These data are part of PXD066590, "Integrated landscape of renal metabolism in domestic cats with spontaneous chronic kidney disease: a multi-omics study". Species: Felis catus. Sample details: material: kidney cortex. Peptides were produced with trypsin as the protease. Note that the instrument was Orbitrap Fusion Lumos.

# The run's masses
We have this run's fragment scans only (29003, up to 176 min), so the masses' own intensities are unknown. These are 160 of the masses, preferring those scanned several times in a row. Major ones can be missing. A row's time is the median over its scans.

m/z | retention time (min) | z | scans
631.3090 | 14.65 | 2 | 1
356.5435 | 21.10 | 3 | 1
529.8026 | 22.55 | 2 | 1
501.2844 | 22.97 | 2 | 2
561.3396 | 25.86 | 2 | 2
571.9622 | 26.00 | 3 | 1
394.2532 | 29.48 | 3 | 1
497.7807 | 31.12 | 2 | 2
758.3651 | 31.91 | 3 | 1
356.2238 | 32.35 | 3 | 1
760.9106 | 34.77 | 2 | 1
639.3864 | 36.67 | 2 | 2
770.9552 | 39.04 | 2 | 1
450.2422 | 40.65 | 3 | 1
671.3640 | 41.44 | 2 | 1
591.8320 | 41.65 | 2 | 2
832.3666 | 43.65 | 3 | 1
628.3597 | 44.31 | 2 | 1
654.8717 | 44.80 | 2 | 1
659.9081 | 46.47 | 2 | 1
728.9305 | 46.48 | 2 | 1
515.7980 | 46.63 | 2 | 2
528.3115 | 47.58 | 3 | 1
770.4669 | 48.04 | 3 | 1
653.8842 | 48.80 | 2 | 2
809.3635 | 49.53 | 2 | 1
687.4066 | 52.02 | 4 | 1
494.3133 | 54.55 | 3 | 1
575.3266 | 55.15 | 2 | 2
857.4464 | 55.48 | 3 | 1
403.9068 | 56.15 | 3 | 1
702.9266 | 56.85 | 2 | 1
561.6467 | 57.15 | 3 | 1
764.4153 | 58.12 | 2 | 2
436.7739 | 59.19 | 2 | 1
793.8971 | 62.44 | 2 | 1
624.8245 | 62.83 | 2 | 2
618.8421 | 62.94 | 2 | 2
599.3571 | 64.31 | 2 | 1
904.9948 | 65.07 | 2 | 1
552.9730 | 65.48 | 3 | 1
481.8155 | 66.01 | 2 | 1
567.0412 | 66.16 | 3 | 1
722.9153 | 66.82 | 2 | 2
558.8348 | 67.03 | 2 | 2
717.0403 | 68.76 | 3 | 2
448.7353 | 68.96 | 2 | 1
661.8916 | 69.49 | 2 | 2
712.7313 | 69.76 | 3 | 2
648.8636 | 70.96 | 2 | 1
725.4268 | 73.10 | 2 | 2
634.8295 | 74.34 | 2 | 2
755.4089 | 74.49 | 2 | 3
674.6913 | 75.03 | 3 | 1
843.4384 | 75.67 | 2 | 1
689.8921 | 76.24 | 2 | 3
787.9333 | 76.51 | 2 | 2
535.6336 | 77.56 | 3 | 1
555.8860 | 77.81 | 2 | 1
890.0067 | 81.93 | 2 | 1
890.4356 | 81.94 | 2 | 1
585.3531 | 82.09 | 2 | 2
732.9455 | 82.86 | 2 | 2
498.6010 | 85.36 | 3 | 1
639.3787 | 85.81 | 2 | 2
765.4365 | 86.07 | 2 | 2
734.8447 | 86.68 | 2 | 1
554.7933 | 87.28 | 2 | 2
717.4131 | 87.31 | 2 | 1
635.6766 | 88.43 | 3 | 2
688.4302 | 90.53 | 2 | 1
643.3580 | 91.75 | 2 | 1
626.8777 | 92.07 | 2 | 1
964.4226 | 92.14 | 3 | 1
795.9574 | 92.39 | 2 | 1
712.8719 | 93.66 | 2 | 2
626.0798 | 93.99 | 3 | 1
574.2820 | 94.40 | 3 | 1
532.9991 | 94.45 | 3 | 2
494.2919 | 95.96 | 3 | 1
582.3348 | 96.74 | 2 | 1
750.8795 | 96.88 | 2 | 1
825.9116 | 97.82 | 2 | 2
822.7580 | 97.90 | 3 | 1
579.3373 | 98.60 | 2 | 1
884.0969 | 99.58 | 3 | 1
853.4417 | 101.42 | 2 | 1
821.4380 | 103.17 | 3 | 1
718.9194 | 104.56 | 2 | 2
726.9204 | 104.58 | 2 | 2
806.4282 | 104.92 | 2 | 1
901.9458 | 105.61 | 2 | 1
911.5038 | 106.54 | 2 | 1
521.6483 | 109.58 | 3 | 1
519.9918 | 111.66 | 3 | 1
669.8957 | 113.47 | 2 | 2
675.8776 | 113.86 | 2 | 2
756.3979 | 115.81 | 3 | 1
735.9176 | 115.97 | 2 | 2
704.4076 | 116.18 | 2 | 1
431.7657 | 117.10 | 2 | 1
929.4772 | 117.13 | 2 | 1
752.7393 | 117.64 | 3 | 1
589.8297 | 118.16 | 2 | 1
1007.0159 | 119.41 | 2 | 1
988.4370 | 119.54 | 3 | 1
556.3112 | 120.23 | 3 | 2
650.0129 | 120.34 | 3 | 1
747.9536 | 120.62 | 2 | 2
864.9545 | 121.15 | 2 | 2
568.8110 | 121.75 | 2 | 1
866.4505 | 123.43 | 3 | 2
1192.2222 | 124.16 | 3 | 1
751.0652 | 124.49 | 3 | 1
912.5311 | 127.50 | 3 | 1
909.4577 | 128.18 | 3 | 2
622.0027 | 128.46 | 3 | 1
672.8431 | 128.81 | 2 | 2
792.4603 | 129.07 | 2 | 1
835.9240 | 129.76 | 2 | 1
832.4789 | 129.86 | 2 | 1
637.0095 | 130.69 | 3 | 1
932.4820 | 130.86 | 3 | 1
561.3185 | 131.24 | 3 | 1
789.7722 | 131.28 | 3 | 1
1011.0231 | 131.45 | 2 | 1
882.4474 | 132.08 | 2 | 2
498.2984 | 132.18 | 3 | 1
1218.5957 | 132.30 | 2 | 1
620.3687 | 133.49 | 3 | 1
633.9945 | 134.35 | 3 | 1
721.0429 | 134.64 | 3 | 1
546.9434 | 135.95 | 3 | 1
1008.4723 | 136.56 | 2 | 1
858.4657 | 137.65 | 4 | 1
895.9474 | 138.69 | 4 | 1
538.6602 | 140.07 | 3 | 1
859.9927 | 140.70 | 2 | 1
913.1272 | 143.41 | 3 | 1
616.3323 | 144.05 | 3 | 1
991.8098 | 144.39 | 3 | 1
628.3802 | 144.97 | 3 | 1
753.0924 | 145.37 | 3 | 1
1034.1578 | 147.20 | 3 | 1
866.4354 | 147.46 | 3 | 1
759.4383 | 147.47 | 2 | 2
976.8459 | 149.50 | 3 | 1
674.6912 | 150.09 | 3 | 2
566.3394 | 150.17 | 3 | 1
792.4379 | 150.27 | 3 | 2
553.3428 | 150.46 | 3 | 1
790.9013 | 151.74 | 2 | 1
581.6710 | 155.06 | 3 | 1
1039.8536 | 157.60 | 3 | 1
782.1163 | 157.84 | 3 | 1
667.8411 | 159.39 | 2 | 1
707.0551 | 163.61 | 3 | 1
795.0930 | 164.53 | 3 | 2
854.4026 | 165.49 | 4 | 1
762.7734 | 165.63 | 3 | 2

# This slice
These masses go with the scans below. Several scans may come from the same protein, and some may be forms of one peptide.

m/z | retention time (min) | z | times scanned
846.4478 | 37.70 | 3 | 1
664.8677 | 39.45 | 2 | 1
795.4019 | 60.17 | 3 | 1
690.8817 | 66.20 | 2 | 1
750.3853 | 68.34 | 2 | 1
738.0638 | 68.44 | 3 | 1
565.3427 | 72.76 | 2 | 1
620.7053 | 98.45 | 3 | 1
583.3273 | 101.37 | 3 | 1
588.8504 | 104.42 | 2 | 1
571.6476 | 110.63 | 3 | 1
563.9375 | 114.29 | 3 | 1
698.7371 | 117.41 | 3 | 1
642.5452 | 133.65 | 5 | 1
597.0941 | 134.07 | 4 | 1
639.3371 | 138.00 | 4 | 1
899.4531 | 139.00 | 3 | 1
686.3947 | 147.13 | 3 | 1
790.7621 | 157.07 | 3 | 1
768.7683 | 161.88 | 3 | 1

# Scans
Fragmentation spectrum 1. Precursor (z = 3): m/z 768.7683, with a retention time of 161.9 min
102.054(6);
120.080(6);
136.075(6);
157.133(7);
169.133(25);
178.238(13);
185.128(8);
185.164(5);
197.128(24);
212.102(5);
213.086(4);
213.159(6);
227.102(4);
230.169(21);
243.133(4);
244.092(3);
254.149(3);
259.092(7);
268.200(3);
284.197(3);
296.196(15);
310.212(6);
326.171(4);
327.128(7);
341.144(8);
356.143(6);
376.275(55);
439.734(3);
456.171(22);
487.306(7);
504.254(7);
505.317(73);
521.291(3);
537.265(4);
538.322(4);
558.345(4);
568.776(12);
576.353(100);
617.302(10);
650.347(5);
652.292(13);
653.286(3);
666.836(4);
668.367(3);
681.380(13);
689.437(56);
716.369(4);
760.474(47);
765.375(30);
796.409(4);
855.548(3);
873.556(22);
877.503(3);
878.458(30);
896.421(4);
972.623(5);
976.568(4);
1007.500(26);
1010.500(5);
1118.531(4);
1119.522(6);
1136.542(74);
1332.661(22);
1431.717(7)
Fragment ions: nothing assigned
Suggested sequence: no peptide assigned

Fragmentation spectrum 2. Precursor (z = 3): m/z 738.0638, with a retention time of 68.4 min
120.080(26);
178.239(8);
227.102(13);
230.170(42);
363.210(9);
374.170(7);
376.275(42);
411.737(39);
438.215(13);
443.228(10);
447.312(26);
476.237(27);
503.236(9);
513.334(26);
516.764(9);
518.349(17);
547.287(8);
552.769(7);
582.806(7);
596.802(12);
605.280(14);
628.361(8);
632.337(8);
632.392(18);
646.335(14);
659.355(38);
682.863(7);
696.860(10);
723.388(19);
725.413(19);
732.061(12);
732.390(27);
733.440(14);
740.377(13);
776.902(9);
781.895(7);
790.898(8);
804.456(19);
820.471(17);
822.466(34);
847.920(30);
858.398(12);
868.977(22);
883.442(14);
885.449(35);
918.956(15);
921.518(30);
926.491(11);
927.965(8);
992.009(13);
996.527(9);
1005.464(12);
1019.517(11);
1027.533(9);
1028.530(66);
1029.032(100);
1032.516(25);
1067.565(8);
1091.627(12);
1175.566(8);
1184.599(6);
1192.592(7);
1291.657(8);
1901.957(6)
Fragment ions:
y1 376.275
y2 447.312
y3 518.349
y4 632.392
y5 733.440
y6 820.471
y7 921.518
y9 1091.627
y13²⁺ 804.456
y14²⁺ 868.977
y15²⁺ 926.491
b2 476.237
b3 605.280
b5²⁺ 438.215
b8 1192.592
b8²⁺ 596.802
b9 1291.657
b9²⁺ 646.335
b10²⁺ 696.860
b11²⁺ 740.377
b12²⁺ 790.898
b13²⁺ 847.920
b14²⁺ 883.442
b15²⁺ 918.956
b5-NH3 858.398
b6-NH3 1005.464
b6-NH3²⁺ 503.236
b7-NH3²⁺ 552.769
b8-NH3 1175.566
b12-H2O²⁺ 781.895
prec-H2O³⁺ 732.061
prec-NH3³⁺ 732.390
immonium F 120.080
cleaved tag 230.170
Suggested sequence: (tmt)-MDENRFVAVTSTNAAK(tmt)
Conf.: 99%
From: Dihydropyrimidinase (DPYS, I4DDA6)

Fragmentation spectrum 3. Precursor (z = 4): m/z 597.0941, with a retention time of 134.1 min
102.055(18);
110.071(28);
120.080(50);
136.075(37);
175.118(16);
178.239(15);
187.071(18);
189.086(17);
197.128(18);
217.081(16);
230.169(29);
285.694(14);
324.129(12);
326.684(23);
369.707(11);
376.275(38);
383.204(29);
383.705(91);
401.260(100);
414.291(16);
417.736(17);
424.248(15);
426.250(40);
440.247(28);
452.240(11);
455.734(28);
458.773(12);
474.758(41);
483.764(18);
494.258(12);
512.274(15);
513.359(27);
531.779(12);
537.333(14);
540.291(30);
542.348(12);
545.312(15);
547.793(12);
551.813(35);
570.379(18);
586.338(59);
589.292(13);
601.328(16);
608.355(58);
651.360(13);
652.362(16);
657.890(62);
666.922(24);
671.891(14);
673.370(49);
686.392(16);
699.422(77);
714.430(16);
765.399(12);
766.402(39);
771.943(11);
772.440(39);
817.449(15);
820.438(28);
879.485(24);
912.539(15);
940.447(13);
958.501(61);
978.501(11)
Fragment ions:
y1 175.118
y5²⁺ 401.260
y6²⁺ 458.773
y7²⁺ 551.813
y8²⁺ 608.355
y9²⁺ 657.890
y10²⁺ 714.430
y11²⁺ 771.943
b2 414.291
b3 513.359
b4 570.379
b6 772.440
b8 958.501
cleaved tag 230.169
Suggested sequence: (tmt)-IAVGSDADIVIWDPK(tmt)ATR
Conf.: 99%
From: Dihydropyrimidinase (DPYS, I4DDA6)

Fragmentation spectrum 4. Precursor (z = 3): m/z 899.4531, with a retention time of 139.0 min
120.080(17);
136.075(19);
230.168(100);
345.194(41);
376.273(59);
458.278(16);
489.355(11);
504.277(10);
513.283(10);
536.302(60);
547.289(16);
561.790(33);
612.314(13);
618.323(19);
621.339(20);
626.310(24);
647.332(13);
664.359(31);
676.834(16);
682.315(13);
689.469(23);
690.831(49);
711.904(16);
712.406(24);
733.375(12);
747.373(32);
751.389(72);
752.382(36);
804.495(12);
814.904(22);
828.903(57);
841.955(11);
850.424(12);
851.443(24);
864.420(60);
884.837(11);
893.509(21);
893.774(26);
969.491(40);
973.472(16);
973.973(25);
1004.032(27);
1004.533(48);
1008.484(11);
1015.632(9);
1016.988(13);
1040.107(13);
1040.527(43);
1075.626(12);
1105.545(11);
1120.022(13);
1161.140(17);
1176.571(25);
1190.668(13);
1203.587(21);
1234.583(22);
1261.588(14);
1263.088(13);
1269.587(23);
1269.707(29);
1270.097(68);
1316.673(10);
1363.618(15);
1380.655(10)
Fragment ions:
y1 376.273
y2 536.302
y3 664.359
y4 751.389
y6 969.491
y7 1040.527
y8 1203.587
y9 1316.673
y16²⁺ 1120.022
y17²⁺ 1176.571
b1 345.194
b2 458.278
b3 621.339
b4 752.382
b5 851.443
b6²⁺ 504.277
b7²⁺ 561.790
b8²⁺ 626.310
b9 1380.655
b9²⁺ 690.831
b10²⁺ 747.373
b11²⁺ 828.903
b12²⁺ 864.420
b14²⁺ 973.472
b15²⁺ 1016.988
y3-NH3 647.332
y4-H2O 733.375
b7-NH3 1105.545
b8-NH3 1234.583
b9-NH3 1363.618
b9-NH3²⁺ 682.315
b15-NH3²⁺ 1008.484
prec-NH3³⁺ 893.774
immonium F 120.080
immonium Y 136.075
cleaved tag 230.168
b14²⁺+i 973.973
Suggested sequence: (tmt)-DLYMVRDEELYAAFSQC(cam)K(tmt)
Conf.: 99%
From: Dihydropyrimidinase (DPYS, I4DDA6)
Probably co-isolated: (tmt)-STEAPLIIRPDSGNPLDTVLK(tmt) (3+, m/z 898.85): y2 489.355, b3 547.289, b4 618.323, y4 689.469, y5 804.495

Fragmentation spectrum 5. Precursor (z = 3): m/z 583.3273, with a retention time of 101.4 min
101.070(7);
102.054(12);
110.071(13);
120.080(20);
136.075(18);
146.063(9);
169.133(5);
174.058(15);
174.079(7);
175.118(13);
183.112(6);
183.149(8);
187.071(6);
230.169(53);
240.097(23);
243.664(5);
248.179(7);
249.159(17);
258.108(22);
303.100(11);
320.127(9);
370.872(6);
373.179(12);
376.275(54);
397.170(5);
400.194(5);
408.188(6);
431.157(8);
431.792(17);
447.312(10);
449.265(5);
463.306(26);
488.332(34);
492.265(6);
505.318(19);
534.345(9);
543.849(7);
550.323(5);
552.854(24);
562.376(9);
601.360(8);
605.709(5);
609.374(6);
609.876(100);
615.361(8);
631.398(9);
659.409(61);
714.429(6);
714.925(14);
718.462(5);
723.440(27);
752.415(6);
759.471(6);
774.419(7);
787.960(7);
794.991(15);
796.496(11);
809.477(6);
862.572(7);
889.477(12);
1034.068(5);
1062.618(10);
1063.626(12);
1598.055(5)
Fragment ions:
y1 376.275
y2 505.318
y3 862.572
y3²⁺ 431.792
y4²⁺ 488.332
y5²⁺ 552.854
y6²⁺ 609.876
y7²⁺ 659.409
y8²⁺ 723.440
y9²⁺ 787.960
b1 174.058
b2 303.100
b3 431.157
y5-H2O²⁺ 543.849
y6-NH3²⁺ 601.360
y8-H2O²⁺ 714.429
y8-NH3²⁺ 714.925
a1 146.063
EQ-H2O internal 240.097
EQ internal 258.108
immonium Q 101.070
immonium E 102.054
cleaved tag 230.169
Suggested sequence: (ac)-MEQVNELK(tmt)EK(tmt)
Conf.: 99%
From: Stress-induced-phosphoprotein 1 (STIP1, A0ABI8AM07)

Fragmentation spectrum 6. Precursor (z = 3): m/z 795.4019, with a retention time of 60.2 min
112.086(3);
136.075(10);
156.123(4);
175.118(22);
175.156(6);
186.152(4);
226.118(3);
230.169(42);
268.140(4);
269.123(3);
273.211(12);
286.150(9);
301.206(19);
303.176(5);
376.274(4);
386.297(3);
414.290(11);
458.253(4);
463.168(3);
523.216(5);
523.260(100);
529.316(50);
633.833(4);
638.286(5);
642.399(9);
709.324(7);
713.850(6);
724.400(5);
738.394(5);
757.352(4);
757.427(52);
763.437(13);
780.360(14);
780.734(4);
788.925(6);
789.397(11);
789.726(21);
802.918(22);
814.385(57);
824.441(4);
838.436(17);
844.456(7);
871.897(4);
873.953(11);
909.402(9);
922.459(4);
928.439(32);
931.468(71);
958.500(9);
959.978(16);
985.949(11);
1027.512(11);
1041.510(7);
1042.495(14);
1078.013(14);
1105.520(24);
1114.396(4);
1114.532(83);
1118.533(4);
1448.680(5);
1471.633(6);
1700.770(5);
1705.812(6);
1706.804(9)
Fragment ions:
y1 175.118
y2 303.176
y4 523.260
y5 638.286
y6 709.324
y7 780.360
y8 909.402
y9²⁺ 633.833
y10²⁺ 713.850
y12²⁺ 814.385
y13²⁺ 871.897
y14²⁺ 928.439
y15²⁺ 985.949
y16²⁺ 1042.495
b1 301.206
b2 414.290
b3 529.316
b4 642.399
b5 757.427
b6 844.456
b7 958.500
b8 1118.533
b9²⁺ 738.394
b10²⁺ 802.918
b11²⁺ 838.436
b12²⁺ 873.953
b13²⁺ 931.468
b14²⁺ 959.978
b15²⁺ 1041.510
y2-NH3 286.150
b13-H2O²⁺ 922.459
a1 273.211
a2 386.297
prec-H2O³⁺ 789.397
prec-NH3³⁺ 789.726
immonium R-NH3 112.086
immonium Y 136.075
cleaved tag 230.169
Suggested sequence: (tmt)-ALDLDSNC(cam)K(tmt)EAADGYQR
Conf.: 99%
From: Stress-induced-phosphoprotein 1 (STIP1, A0ABI8AM07)

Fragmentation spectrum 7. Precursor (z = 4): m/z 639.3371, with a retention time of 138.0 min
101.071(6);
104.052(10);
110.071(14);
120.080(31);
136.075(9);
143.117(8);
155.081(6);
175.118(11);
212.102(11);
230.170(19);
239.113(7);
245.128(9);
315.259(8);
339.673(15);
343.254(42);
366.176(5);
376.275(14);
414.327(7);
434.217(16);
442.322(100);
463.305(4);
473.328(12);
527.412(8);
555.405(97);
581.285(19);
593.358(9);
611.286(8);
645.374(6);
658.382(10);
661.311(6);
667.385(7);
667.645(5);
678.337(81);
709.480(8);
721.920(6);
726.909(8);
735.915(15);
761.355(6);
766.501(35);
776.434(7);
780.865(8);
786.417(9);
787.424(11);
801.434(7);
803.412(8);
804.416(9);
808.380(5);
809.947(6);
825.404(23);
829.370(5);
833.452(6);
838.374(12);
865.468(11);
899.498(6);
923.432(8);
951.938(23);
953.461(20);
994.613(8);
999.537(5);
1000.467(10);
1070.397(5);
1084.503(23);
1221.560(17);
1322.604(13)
Fragment ions:
y1 175.118
y4 434.217
y5 581.285
y6 678.337
y6²⁺ 339.673
y7 825.404
y8 953.461
y9 1084.503
y10 1221.560
y10²⁺ 611.286
y11 1322.604
y13²⁺ 780.865
y14²⁺ 838.374
y16²⁺ 923.432
y17²⁺ 951.938
y18²⁺ 1000.467
b1 343.254
b2 442.322
b3 555.405
b5 709.480
b6 766.501
b8 994.613
b11²⁺ 667.385
b12²⁺ 735.915
b13²⁺ 801.434
b14²⁺ 865.468
y6-NH3 661.311
y7-NH3 808.380
y14-H2O²⁺ 829.370
b11-H2O²⁺ 658.382
b12-H2O²⁺ 726.909
a1 315.259
a2 414.327
a3 527.412
PG internal 155.081
PGG internal 212.102
TH internal 239.113
FP internal 245.128
immonium Q 101.071
immonium M 104.052
immonium H 110.071
immonium F 120.080
cleaved tag 230.170
Suggested sequence: (tmt)-LVLPGGIDTHTHMQFPFMGAR
Conf.: 99%
From: Dihydropyrimidinase (DPYS, I4DDA6)

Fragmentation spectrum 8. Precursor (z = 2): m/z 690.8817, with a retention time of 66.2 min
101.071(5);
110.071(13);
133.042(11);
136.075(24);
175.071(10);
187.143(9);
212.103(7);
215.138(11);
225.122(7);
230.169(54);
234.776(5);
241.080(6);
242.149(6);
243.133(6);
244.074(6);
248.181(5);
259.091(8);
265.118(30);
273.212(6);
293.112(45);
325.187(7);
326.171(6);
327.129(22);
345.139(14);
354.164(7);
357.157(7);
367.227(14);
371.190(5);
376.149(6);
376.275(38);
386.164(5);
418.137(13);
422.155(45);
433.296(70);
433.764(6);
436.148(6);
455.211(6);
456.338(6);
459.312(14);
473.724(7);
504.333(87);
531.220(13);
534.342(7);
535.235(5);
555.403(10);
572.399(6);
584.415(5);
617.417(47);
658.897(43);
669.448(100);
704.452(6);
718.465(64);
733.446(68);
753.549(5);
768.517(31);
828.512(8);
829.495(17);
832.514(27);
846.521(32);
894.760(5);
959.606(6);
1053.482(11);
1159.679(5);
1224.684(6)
Fragment ions:
y1 376.275
y2 433.296
y3 504.333
y4 617.417
y5 718.465
y6 846.521
y7 959.606
b2 293.112
b3 422.155
b4 535.235
y6-H2O 828.512
y6-NH3 829.495
a2 265.118
TL-CO internal 187.143
TL internal 215.138
EL-H2O internal 225.122
EE-H2O internal 241.080
LQ internal 242.149
EL internal 243.133
EE internal 259.091
ELQ internal 371.190
immonium Q 101.071
immonium Y 136.075
cleaved tag 230.169
Suggested sequence: YEELQTLAGK(tmt)
Conf.: 99%
From: Keratin, type II cytoskeletal 8 (KRT8, A0ABI8AMH6) (or a close relative)

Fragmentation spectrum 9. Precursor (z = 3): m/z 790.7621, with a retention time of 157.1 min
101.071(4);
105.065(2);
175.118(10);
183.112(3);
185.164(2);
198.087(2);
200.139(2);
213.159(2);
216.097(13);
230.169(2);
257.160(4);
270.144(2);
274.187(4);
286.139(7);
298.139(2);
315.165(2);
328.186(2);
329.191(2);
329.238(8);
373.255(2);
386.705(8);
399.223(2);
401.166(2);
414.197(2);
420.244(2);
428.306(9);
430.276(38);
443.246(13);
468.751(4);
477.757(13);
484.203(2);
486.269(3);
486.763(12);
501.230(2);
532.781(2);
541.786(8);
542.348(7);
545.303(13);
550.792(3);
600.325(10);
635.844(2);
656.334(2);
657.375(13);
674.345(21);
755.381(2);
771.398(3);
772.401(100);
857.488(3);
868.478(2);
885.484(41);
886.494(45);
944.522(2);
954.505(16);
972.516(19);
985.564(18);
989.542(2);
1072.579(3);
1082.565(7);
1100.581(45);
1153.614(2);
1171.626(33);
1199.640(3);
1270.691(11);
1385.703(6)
Fragment ions:
y1 175.118
y2 274.187
y3 373.255
y4 430.276
y5 545.303
y6 674.345
y8 886.494
y9 985.564
y11 1171.626
b1 329.238
b2 428.306
b3 542.348
b4 657.375
b5 772.401
b6 885.484
b7 972.516
b8 1100.581
b9 1199.640
b11 1385.703
y2-NH3 257.160
y6-H2O 656.334
y11-H2O 1153.614
b5-NH3 755.381
b7-H2O 954.505
b8-H2O 1082.565
a6 857.488
a7 944.522
a8 1072.579
VL-CO internal 185.164
SQ-H2O internal 198.087
VL internal 213.159
SQ internal 216.097
VAD internal 286.139
SQV internal 315.165
DVL internal 328.186
ADVL internal 399.223
VEDG internal 401.166
QVAD internal 414.197
immonium Q 101.071
cleaved tag 230.169
Suggested sequence: (tmt)-VVNDDLSQVADVLVEDGVVR
Conf.: 98%
From: Dihydropyrimidinase (DPYS, I4DDA6)

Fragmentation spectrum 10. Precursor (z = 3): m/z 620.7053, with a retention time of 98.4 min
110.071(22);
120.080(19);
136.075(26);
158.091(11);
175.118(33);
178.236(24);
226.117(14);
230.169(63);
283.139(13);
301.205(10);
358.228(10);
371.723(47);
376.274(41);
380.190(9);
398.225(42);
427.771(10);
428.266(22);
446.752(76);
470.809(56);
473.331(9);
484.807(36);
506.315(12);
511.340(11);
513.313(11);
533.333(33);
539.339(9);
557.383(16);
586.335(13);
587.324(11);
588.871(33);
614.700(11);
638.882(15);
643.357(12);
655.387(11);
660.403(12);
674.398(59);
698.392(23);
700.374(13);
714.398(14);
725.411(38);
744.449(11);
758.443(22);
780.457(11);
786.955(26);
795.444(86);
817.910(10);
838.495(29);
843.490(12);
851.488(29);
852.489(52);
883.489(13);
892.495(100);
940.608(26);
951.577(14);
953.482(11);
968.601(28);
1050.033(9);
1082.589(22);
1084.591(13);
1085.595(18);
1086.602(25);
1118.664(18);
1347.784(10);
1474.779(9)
Fragment ions:
y1 175.118
y5 513.313
y8 698.392
y9 795.444
y9²⁺ 398.225
y10 892.495
y10²⁺ 446.752
y12 1118.664
y16²⁺ 780.457
b1 301.205
b5²⁺ 371.723
b6²⁺ 428.266
b7 968.601
b7²⁺ 484.807
b8²⁺ 533.333
b11²⁺ 638.882
b12 1347.784
b12²⁺ 674.398
b14²⁺ 758.443
b15²⁺ 786.955
b16²⁺ 843.490
y1-NH3 158.091
b5-NH3 725.411
b6-NH3 838.495
b7-NH3 951.577
a7 940.608
prec-H2O³⁺ 614.700
GAP internal 226.117
PGGA internal 283.139
PPGGA internal 380.190
cleaved tag 230.169
Suggested sequence: (tmt)-ALGRDLLPPGGAPAGLR
Conf.: 98%
From: Dihydropyrimidinase (DPYS, I4DDA6)

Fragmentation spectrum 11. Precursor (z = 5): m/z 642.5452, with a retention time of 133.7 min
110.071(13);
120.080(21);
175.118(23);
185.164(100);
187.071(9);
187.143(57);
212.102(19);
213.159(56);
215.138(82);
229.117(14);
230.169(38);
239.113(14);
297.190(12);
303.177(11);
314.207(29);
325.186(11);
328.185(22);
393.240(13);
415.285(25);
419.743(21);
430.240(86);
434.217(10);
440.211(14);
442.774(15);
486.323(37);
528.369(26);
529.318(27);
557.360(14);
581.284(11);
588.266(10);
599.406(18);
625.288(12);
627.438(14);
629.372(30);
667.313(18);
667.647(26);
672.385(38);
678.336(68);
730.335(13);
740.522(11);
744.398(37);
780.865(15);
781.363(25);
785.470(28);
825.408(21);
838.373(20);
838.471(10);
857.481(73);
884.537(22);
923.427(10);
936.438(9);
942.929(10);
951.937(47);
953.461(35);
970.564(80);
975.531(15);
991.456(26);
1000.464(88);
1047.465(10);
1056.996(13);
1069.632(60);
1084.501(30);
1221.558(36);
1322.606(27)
Relative to scan 7, this peptide measures about 654.37 Da heavier. Recurring here: that scan's y9, y10, y11, y13²⁺, y14²⁺, y16²⁺, y17²⁺ and y18²⁺.
Fragment ions:
y1 175.118
y3 303.177
y4 434.217
y5 581.284
y6 678.336
y7 825.408
y8 953.461
y9 1084.501
y10 1221.558
y11 1322.606
y12²⁺ 730.335
y13²⁺ 780.865
y14²⁺ 838.373
y16²⁺ 923.427
y17²⁺ 951.937
y18²⁺ 1000.464
y18³⁺ 667.313
y19²⁺ 1056.996
b2 213.159
b3 328.185
b7 884.537
b7²⁺ 442.774
y8-NH3 936.438
y17-H2O²⁺ 942.929
y18-H2O²⁺ 991.456
a2 185.164
DA internal 187.071
PGG internal 212.102
LD internal 229.117
TH internal 239.113
LPGG internal 325.186
GK(tmt) internal 415.285
PGGID internal 440.211
AGK(tmt) internal 486.323
GK(tmt)L internal 528.369
AAGK(tmt) internal 557.360
AGK(tmt)L internal 599.406
GK(tmt)LV internal 627.438
immonium H 110.071
immonium F 120.080
cleaved tag 230.169
y18³⁺+i 667.647
y13²⁺+i 781.363
Suggested sequence: VLDAAGK(tmt)LVLPGGIDTHTHMQFPFMGAR
Conf.: 99%
From: Dihydropyrimidinase (DPYS, I4DDA6)

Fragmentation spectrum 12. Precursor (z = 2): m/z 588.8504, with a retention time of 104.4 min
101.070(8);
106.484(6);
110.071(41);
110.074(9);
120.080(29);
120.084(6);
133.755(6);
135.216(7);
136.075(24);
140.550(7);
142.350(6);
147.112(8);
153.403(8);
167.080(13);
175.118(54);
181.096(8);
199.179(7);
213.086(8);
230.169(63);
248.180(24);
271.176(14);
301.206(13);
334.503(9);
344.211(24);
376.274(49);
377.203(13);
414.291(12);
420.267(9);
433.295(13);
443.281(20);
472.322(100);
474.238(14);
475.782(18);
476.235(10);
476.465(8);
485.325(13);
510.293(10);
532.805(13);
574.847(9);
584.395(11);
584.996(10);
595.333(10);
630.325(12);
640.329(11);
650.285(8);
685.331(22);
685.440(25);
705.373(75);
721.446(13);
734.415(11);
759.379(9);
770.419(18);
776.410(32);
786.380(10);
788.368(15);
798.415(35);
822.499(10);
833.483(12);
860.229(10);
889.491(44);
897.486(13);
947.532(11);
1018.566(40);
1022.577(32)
Fragment ions:
y1 175.118
y4 472.322
y6 734.415
y7 833.483
b1 344.211
b2 443.281
b4 705.373
b5 776.410
b6 889.491
y2-NH3 271.176
b5-NH3 759.379
immonium F 120.080
cleaved tag 230.169
Suggested sequence: (tmt)-NVFN(deam)ALIR
Conf.: 99%
From: Solute carrier family 25 member 11 (SLC25A11, A0ABI7ZTA8)

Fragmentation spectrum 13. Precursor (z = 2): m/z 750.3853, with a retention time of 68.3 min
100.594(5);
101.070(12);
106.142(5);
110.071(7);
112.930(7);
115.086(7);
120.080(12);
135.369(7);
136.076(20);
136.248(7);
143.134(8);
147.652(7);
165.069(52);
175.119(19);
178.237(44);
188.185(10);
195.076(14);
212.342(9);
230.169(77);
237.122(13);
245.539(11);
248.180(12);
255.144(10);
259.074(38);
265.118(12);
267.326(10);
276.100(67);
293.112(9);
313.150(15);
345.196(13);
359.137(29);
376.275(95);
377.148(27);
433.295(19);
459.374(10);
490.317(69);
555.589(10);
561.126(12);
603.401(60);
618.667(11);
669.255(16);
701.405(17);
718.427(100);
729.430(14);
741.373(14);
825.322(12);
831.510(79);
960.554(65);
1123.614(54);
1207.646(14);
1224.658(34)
Fragment ions:
y1 376.275
y2 490.317
y3 603.401
y4 718.427
y5 831.510
y6 960.554
y7 1123.614
y8 1224.658
b2 276.100
b3 377.148
b5 669.255
y4-NH3 701.405
y8-NH3 1207.646
b2-NH3 259.074
b3-CH4SO 313.150
b3-H2O 359.137
prec-H2O²⁺ 741.373
TY-CO internal 237.122
TY internal 265.118
YE internal 293.112
immonium Q 101.070
immonium Y 136.076
cleaved tag 230.169
Suggested sequence: M(ox)QTYEIDLNK(tmt)
Conf.: 99%
From: Succinate dehydrogenase [ubiquinone] iron-sulfur subunit, mitochondrial (SDHB, A0ABI7ZAK4)

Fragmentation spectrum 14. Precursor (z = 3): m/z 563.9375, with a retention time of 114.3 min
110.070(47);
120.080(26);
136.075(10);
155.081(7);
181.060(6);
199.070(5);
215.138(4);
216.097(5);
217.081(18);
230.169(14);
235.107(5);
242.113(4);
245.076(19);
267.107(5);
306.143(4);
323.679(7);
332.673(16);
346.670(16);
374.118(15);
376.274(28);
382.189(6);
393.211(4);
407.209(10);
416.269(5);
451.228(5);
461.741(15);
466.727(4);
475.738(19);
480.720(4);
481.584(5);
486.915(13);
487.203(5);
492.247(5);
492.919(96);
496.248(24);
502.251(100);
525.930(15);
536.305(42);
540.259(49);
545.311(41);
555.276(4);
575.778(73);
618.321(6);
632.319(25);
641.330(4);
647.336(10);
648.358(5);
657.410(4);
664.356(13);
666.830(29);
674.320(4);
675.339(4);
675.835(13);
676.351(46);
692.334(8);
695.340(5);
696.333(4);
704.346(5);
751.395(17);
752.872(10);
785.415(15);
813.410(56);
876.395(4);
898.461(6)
Compared with scan 4, this peptide measures about 1006.55 Da lighter. Shared peaks include scan 4's y1, y2, y3 and y4. Moved by the same mass: scan 4's b9 to 374.118 (b3 here).
Fragment ions:
y1 376.274
y2 536.305
y3 664.356
y4 751.395
y5 898.461
b2 245.076
b3 374.118
b4 487.203
y3-NH3 647.336
a2 217.081
immonium F 120.080
immonium Y 136.075
cleaved tag 230.169
Suggested sequence: DEELYAAFSQC(cam)K(tmt)
Conf.: 99%
From: Dihydropyrimidinase (DPYS, I4DDA6)

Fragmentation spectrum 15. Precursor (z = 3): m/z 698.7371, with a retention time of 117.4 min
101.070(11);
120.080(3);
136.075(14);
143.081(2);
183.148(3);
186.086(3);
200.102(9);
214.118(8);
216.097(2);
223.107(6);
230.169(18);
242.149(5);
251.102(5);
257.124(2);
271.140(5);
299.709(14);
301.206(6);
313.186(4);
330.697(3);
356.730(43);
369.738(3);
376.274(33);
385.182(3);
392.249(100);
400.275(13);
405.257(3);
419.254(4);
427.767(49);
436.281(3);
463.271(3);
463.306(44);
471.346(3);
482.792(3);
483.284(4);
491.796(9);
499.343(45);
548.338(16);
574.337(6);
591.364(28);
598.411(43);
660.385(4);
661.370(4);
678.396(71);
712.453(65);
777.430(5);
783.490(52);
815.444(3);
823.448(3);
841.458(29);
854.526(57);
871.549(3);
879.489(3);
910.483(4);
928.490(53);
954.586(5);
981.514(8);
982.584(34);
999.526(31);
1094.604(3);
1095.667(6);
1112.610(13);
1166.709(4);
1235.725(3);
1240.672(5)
Fragment ions:
y1 376.274
y2 463.306
y3 591.364
y4 678.396
y5 841.458
y6 928.490
y7 999.526
y8 1112.610
y9 1240.672
b1 301.206
b2 400.275
b3 499.343
b4 598.411
b5 712.453
b6 783.490
b7 854.526
b8 982.584
b9 1095.667
b10 1166.709
y3-NH3 574.337
y4-H2O 660.385
y4-NH3 661.370
y4-H2O²⁺ 330.697
y5-H2O 823.448
y6-H2O 910.483
y7-H2O 981.514
y8-H2O 1094.604
b11-H2O 1235.725
a3 471.346
a8 954.586
AA internal 143.081
NA internal 186.086
AQ internal 200.102
VN internal 214.118
SQ internal 216.097
SY-CO internal 223.107
QL internal 242.149
SY internal 251.102
NAA internal 257.124
AAQ internal 271.140
VVN internal 313.186
NAAQ internal 385.182
immonium Q 101.070
immonium Y 136.075
cleaved tag 230.169
Suggested sequence: (tmt)-AVVVNAAQLASYSQSK(tmt)
Conf.: 99%
From: Solute carrier family 25 member 11 (SLC25A11, A0ABI7ZTA8)

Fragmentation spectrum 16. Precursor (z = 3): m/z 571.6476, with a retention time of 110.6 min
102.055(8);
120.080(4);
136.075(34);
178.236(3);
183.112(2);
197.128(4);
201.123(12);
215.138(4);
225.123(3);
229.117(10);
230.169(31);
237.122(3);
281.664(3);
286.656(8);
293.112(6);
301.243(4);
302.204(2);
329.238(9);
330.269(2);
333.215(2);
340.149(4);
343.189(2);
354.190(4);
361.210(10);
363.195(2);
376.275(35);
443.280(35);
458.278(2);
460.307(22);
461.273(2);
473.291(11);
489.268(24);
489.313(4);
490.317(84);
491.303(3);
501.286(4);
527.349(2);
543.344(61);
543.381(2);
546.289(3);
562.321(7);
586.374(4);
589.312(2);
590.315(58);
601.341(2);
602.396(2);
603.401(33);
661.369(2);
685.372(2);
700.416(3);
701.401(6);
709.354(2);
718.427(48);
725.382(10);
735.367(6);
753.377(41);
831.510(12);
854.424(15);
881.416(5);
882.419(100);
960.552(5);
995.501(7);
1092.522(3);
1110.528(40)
Relative to scan 13, this peptide measures about 213.16 Da heavier. Shared peaks include scan 13's y1, y2, y3, y4, y5 and y6. Moved by the same mass: that scan's b2 to 489.268, b3 to 590.315, b5 to 882.419.
Fragment ions:
y1 376.275
y2 490.317
y3 603.401
y3²⁺ 302.204
y4 718.427
y5 831.510
y6 960.552
b1 361.210
b2 489.268
b3 590.315
b4 753.377
b5 882.419
b6 995.501
b7 1110.528
y2-NH3 473.291
y3-NH3 586.374
y4-H2O 700.416
y4-NH3 701.401
b4-H2O 735.367
b7-H2O 1092.522
a1 333.215
a2 461.273
a4 725.382
a5 854.424
ID-CO internal 201.123
ID internal 229.117
YE internal 293.112
immonium E 102.055
immonium Y 136.075
cleaved tag 230.169
Suggested sequence: (tmt)-MQTYEIDLNK(tmt)
Conf.: 99%
From: Succinate dehydrogenase [ubiquinone] iron-sulfur subunit, mitochondrial (SDHB, A0ABI7ZAK4)

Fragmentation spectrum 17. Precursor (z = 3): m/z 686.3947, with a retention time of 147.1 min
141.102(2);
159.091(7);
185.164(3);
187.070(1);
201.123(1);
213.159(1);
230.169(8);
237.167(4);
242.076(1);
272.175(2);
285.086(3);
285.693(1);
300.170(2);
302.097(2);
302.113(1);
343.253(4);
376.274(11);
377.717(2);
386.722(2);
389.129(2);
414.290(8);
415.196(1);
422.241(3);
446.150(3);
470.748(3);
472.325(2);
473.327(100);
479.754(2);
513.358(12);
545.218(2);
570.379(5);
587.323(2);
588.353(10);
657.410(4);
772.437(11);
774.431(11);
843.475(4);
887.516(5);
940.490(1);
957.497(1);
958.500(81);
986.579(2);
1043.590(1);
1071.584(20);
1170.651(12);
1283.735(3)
Relative to scan 3, this peptide measures about 328.19 Da lighter. Shared peaks include that scan's b2, b3, b4, b6 and b8. Shifted by that mass, divided by the ion's charge: that scan's y5²⁺ to 237.167 (y2²⁺ here).
Fragment ions:
y1 376.274
y2 473.327
y2²⁺ 237.167
y3 588.353
y4 774.431
y5 887.516
y6 986.579
b1 343.253
b2 414.290
b3 513.358
b4 570.379
b5 657.410
b6 772.437
b7 843.475
b8 958.500
b9 1071.584
b10 1170.651
b11 1283.735
b8-H2O 940.490
a9 1043.590
IV-CO internal 185.164
DA internal 187.070
IV internal 213.159
IW-CO internal 272.175
IW internal 300.170
DAD internal 302.097
WD internal 302.113
SDAD internal 389.129
IWD internal 415.196
immonium W 159.091
cleaved tag 230.169
Suggested sequence: (tmt)-IAVGSDADIVIWDPK(tmt)
Conf.: 99%
From: Dihydropyrimidinase (DPYS, I4DDA6)

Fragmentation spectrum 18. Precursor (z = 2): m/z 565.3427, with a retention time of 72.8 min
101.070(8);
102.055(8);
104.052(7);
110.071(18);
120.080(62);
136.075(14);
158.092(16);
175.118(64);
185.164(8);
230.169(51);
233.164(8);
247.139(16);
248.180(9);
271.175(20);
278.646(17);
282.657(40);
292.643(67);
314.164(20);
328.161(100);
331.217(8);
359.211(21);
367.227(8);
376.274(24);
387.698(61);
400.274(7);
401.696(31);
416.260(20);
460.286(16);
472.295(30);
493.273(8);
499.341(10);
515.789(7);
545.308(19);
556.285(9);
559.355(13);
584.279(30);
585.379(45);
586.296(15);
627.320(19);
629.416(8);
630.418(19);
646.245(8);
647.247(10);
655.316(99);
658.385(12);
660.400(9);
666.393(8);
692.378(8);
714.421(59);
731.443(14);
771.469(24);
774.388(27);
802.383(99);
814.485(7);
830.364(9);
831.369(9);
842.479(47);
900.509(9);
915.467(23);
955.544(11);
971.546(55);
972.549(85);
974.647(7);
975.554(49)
Fragment ions:
y1 175.118
y3 416.260
y4 545.308
y5 658.385
y6 771.469
b1 359.211
b2 472.295
b3 585.379
b4 714.421
b5 842.479
y1-NH3 158.092
y2-NH3 271.175
a1 331.217
a5 814.485
immonium Q 101.070
immonium E 102.055
cleaved tag 230.169
Suggested sequence: (tmt)-ELIEQLR
Conf.: 99%
From: Stress-induced-phosphoprotein 1 (STIP1, A0ABI8AM07)

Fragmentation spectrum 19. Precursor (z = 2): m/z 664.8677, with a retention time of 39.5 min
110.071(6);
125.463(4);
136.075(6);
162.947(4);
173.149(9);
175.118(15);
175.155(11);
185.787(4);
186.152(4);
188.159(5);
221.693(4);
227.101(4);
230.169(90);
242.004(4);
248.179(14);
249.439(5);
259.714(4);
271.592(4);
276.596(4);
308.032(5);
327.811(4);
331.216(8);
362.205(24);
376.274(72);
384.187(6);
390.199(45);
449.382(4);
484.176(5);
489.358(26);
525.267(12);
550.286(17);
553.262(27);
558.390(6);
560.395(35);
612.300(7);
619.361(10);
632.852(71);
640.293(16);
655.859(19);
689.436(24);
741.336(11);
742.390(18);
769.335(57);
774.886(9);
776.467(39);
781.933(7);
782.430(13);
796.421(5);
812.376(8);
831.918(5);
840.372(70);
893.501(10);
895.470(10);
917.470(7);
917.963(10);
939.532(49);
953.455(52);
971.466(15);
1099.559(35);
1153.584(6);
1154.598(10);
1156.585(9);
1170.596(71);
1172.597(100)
Fragment ions:
y1 376.274
y2 489.358
y3 560.395
y4 689.436
y5 776.467
y6 939.532
b1 390.199
b2 553.262
b3 640.293
b4 769.335
b5 840.372
b6 953.455
a1 362.205
a2 525.267
a3 612.300
a4 741.336
a5 812.376
prec-H2O²⁺ 655.859
immonium Y 136.075
cleaved tag 230.169
Suggested sequence: (tmt)-C(cam)YSEAIK(tmt)
Conf.: 99%
From: Stress-induced-phosphoprotein 1 (STIP1, A0ABI8AM07)

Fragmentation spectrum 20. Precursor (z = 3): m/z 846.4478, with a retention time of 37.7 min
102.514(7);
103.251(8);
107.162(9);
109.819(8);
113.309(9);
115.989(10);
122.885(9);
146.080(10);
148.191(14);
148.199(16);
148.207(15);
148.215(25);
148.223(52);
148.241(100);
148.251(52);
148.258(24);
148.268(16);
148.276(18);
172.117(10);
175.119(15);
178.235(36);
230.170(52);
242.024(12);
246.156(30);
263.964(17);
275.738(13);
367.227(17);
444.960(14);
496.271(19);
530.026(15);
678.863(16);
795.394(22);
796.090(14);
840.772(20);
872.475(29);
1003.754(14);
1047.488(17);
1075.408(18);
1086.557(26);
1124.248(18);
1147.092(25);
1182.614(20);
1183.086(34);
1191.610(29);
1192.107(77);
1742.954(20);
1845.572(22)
Fragment ions:
y1 175.119
y2 246.156
y9 1047.488
y13 1742.954
b1 367.227
b2 496.271
b5 795.394
prec-NH3³⁺ 840.772
cleaved tag 230.170
Suggested sequence: (tmt)-HEANNPQLK(tmt)EGLQNMEAR
Conf.: 90%
From: Stress-induced-phosphoprotein 1 (STIP1, A0ABI8AM07)

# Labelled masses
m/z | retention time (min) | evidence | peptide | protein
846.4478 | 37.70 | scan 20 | (tmt)-HEANNPQLK(tmt)EGLQNMEAR | STIP1
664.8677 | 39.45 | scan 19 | (tmt)-C(cam)YSEAIK(tmt) | STIP1
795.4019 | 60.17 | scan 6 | (tmt)-ALDLDSNC(cam)K(tmt)EAADGYQR | STIP1
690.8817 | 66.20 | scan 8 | YEELQTLAGK(tmt) | KRT8 (or a close relative)
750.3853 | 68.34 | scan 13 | M(ox)QTYEIDLNK(tmt) | SDHB
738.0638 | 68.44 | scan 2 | (tmt)-MDENRFVAVTSTNAAK(tmt) | DPYS
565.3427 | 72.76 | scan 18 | (tmt)-ELIEQLR | STIP1
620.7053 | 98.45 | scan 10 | (tmt)-ALGRDLLPPGGAPAGLR | DPYS
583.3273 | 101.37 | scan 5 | (ac)-MEQVNELK(tmt)EK(tmt) | STIP1
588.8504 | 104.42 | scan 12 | (tmt)-NVFN(deam)ALIR | SLC25A11
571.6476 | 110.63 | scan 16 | (tmt)-MQTYEIDLNK(tmt) | SDHB
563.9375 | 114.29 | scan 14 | DEELYAAFSQC(cam)K(tmt) | DPYS
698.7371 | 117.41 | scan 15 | (tmt)-AVVVNAAQLASYSQSK(tmt) | SLC25A11
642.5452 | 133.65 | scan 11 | VLDAAGK(tmt)LVLPGGIDTHTHMQFPFMGAR | DPYS
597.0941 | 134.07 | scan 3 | (tmt)-IAVGSDADIVIWDPK(tmt)ATR | DPYS
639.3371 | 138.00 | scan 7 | (tmt)-LVLPGGIDTHTHMQFPFMGAR | DPYS
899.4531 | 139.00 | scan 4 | (tmt)-DLYMVRDEELYAAFSQC(cam)K(tmt) | DPYS
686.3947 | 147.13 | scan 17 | (tmt)-IAVGSDADIVIWDPK(tmt) | DPYS
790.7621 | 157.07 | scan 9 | (tmt)-VVNDDLSQVADVLVEDGVVR | DPYS
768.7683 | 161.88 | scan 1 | unknown | -

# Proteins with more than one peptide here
- Scans 2, 3, 4, 7, 9, 10, 11, 14 and 17: 9 peptides of Dihydropyrimidinase (DPYS, I4DDA6). These scans cover residues 14-78, 166-183, 369-384 and 395-412 of its 519 residues.
- Scans 5, 6, 18, 19 and 20: 5 peptides of Stress-induced-phosphoprotein 1 (STIP1, A0ABI8AM07). These scans cover residues 1-10, 26-32, 101-118, 154-160 and 454-470 of its 630 residues.
- Scans 12 and 15: 2 peptides of Solute carrier family 25 member 11 (SLC25A11, A0ABI7ZTA8). These scans cover residues 163-170 and 191-206 of its 314 residues.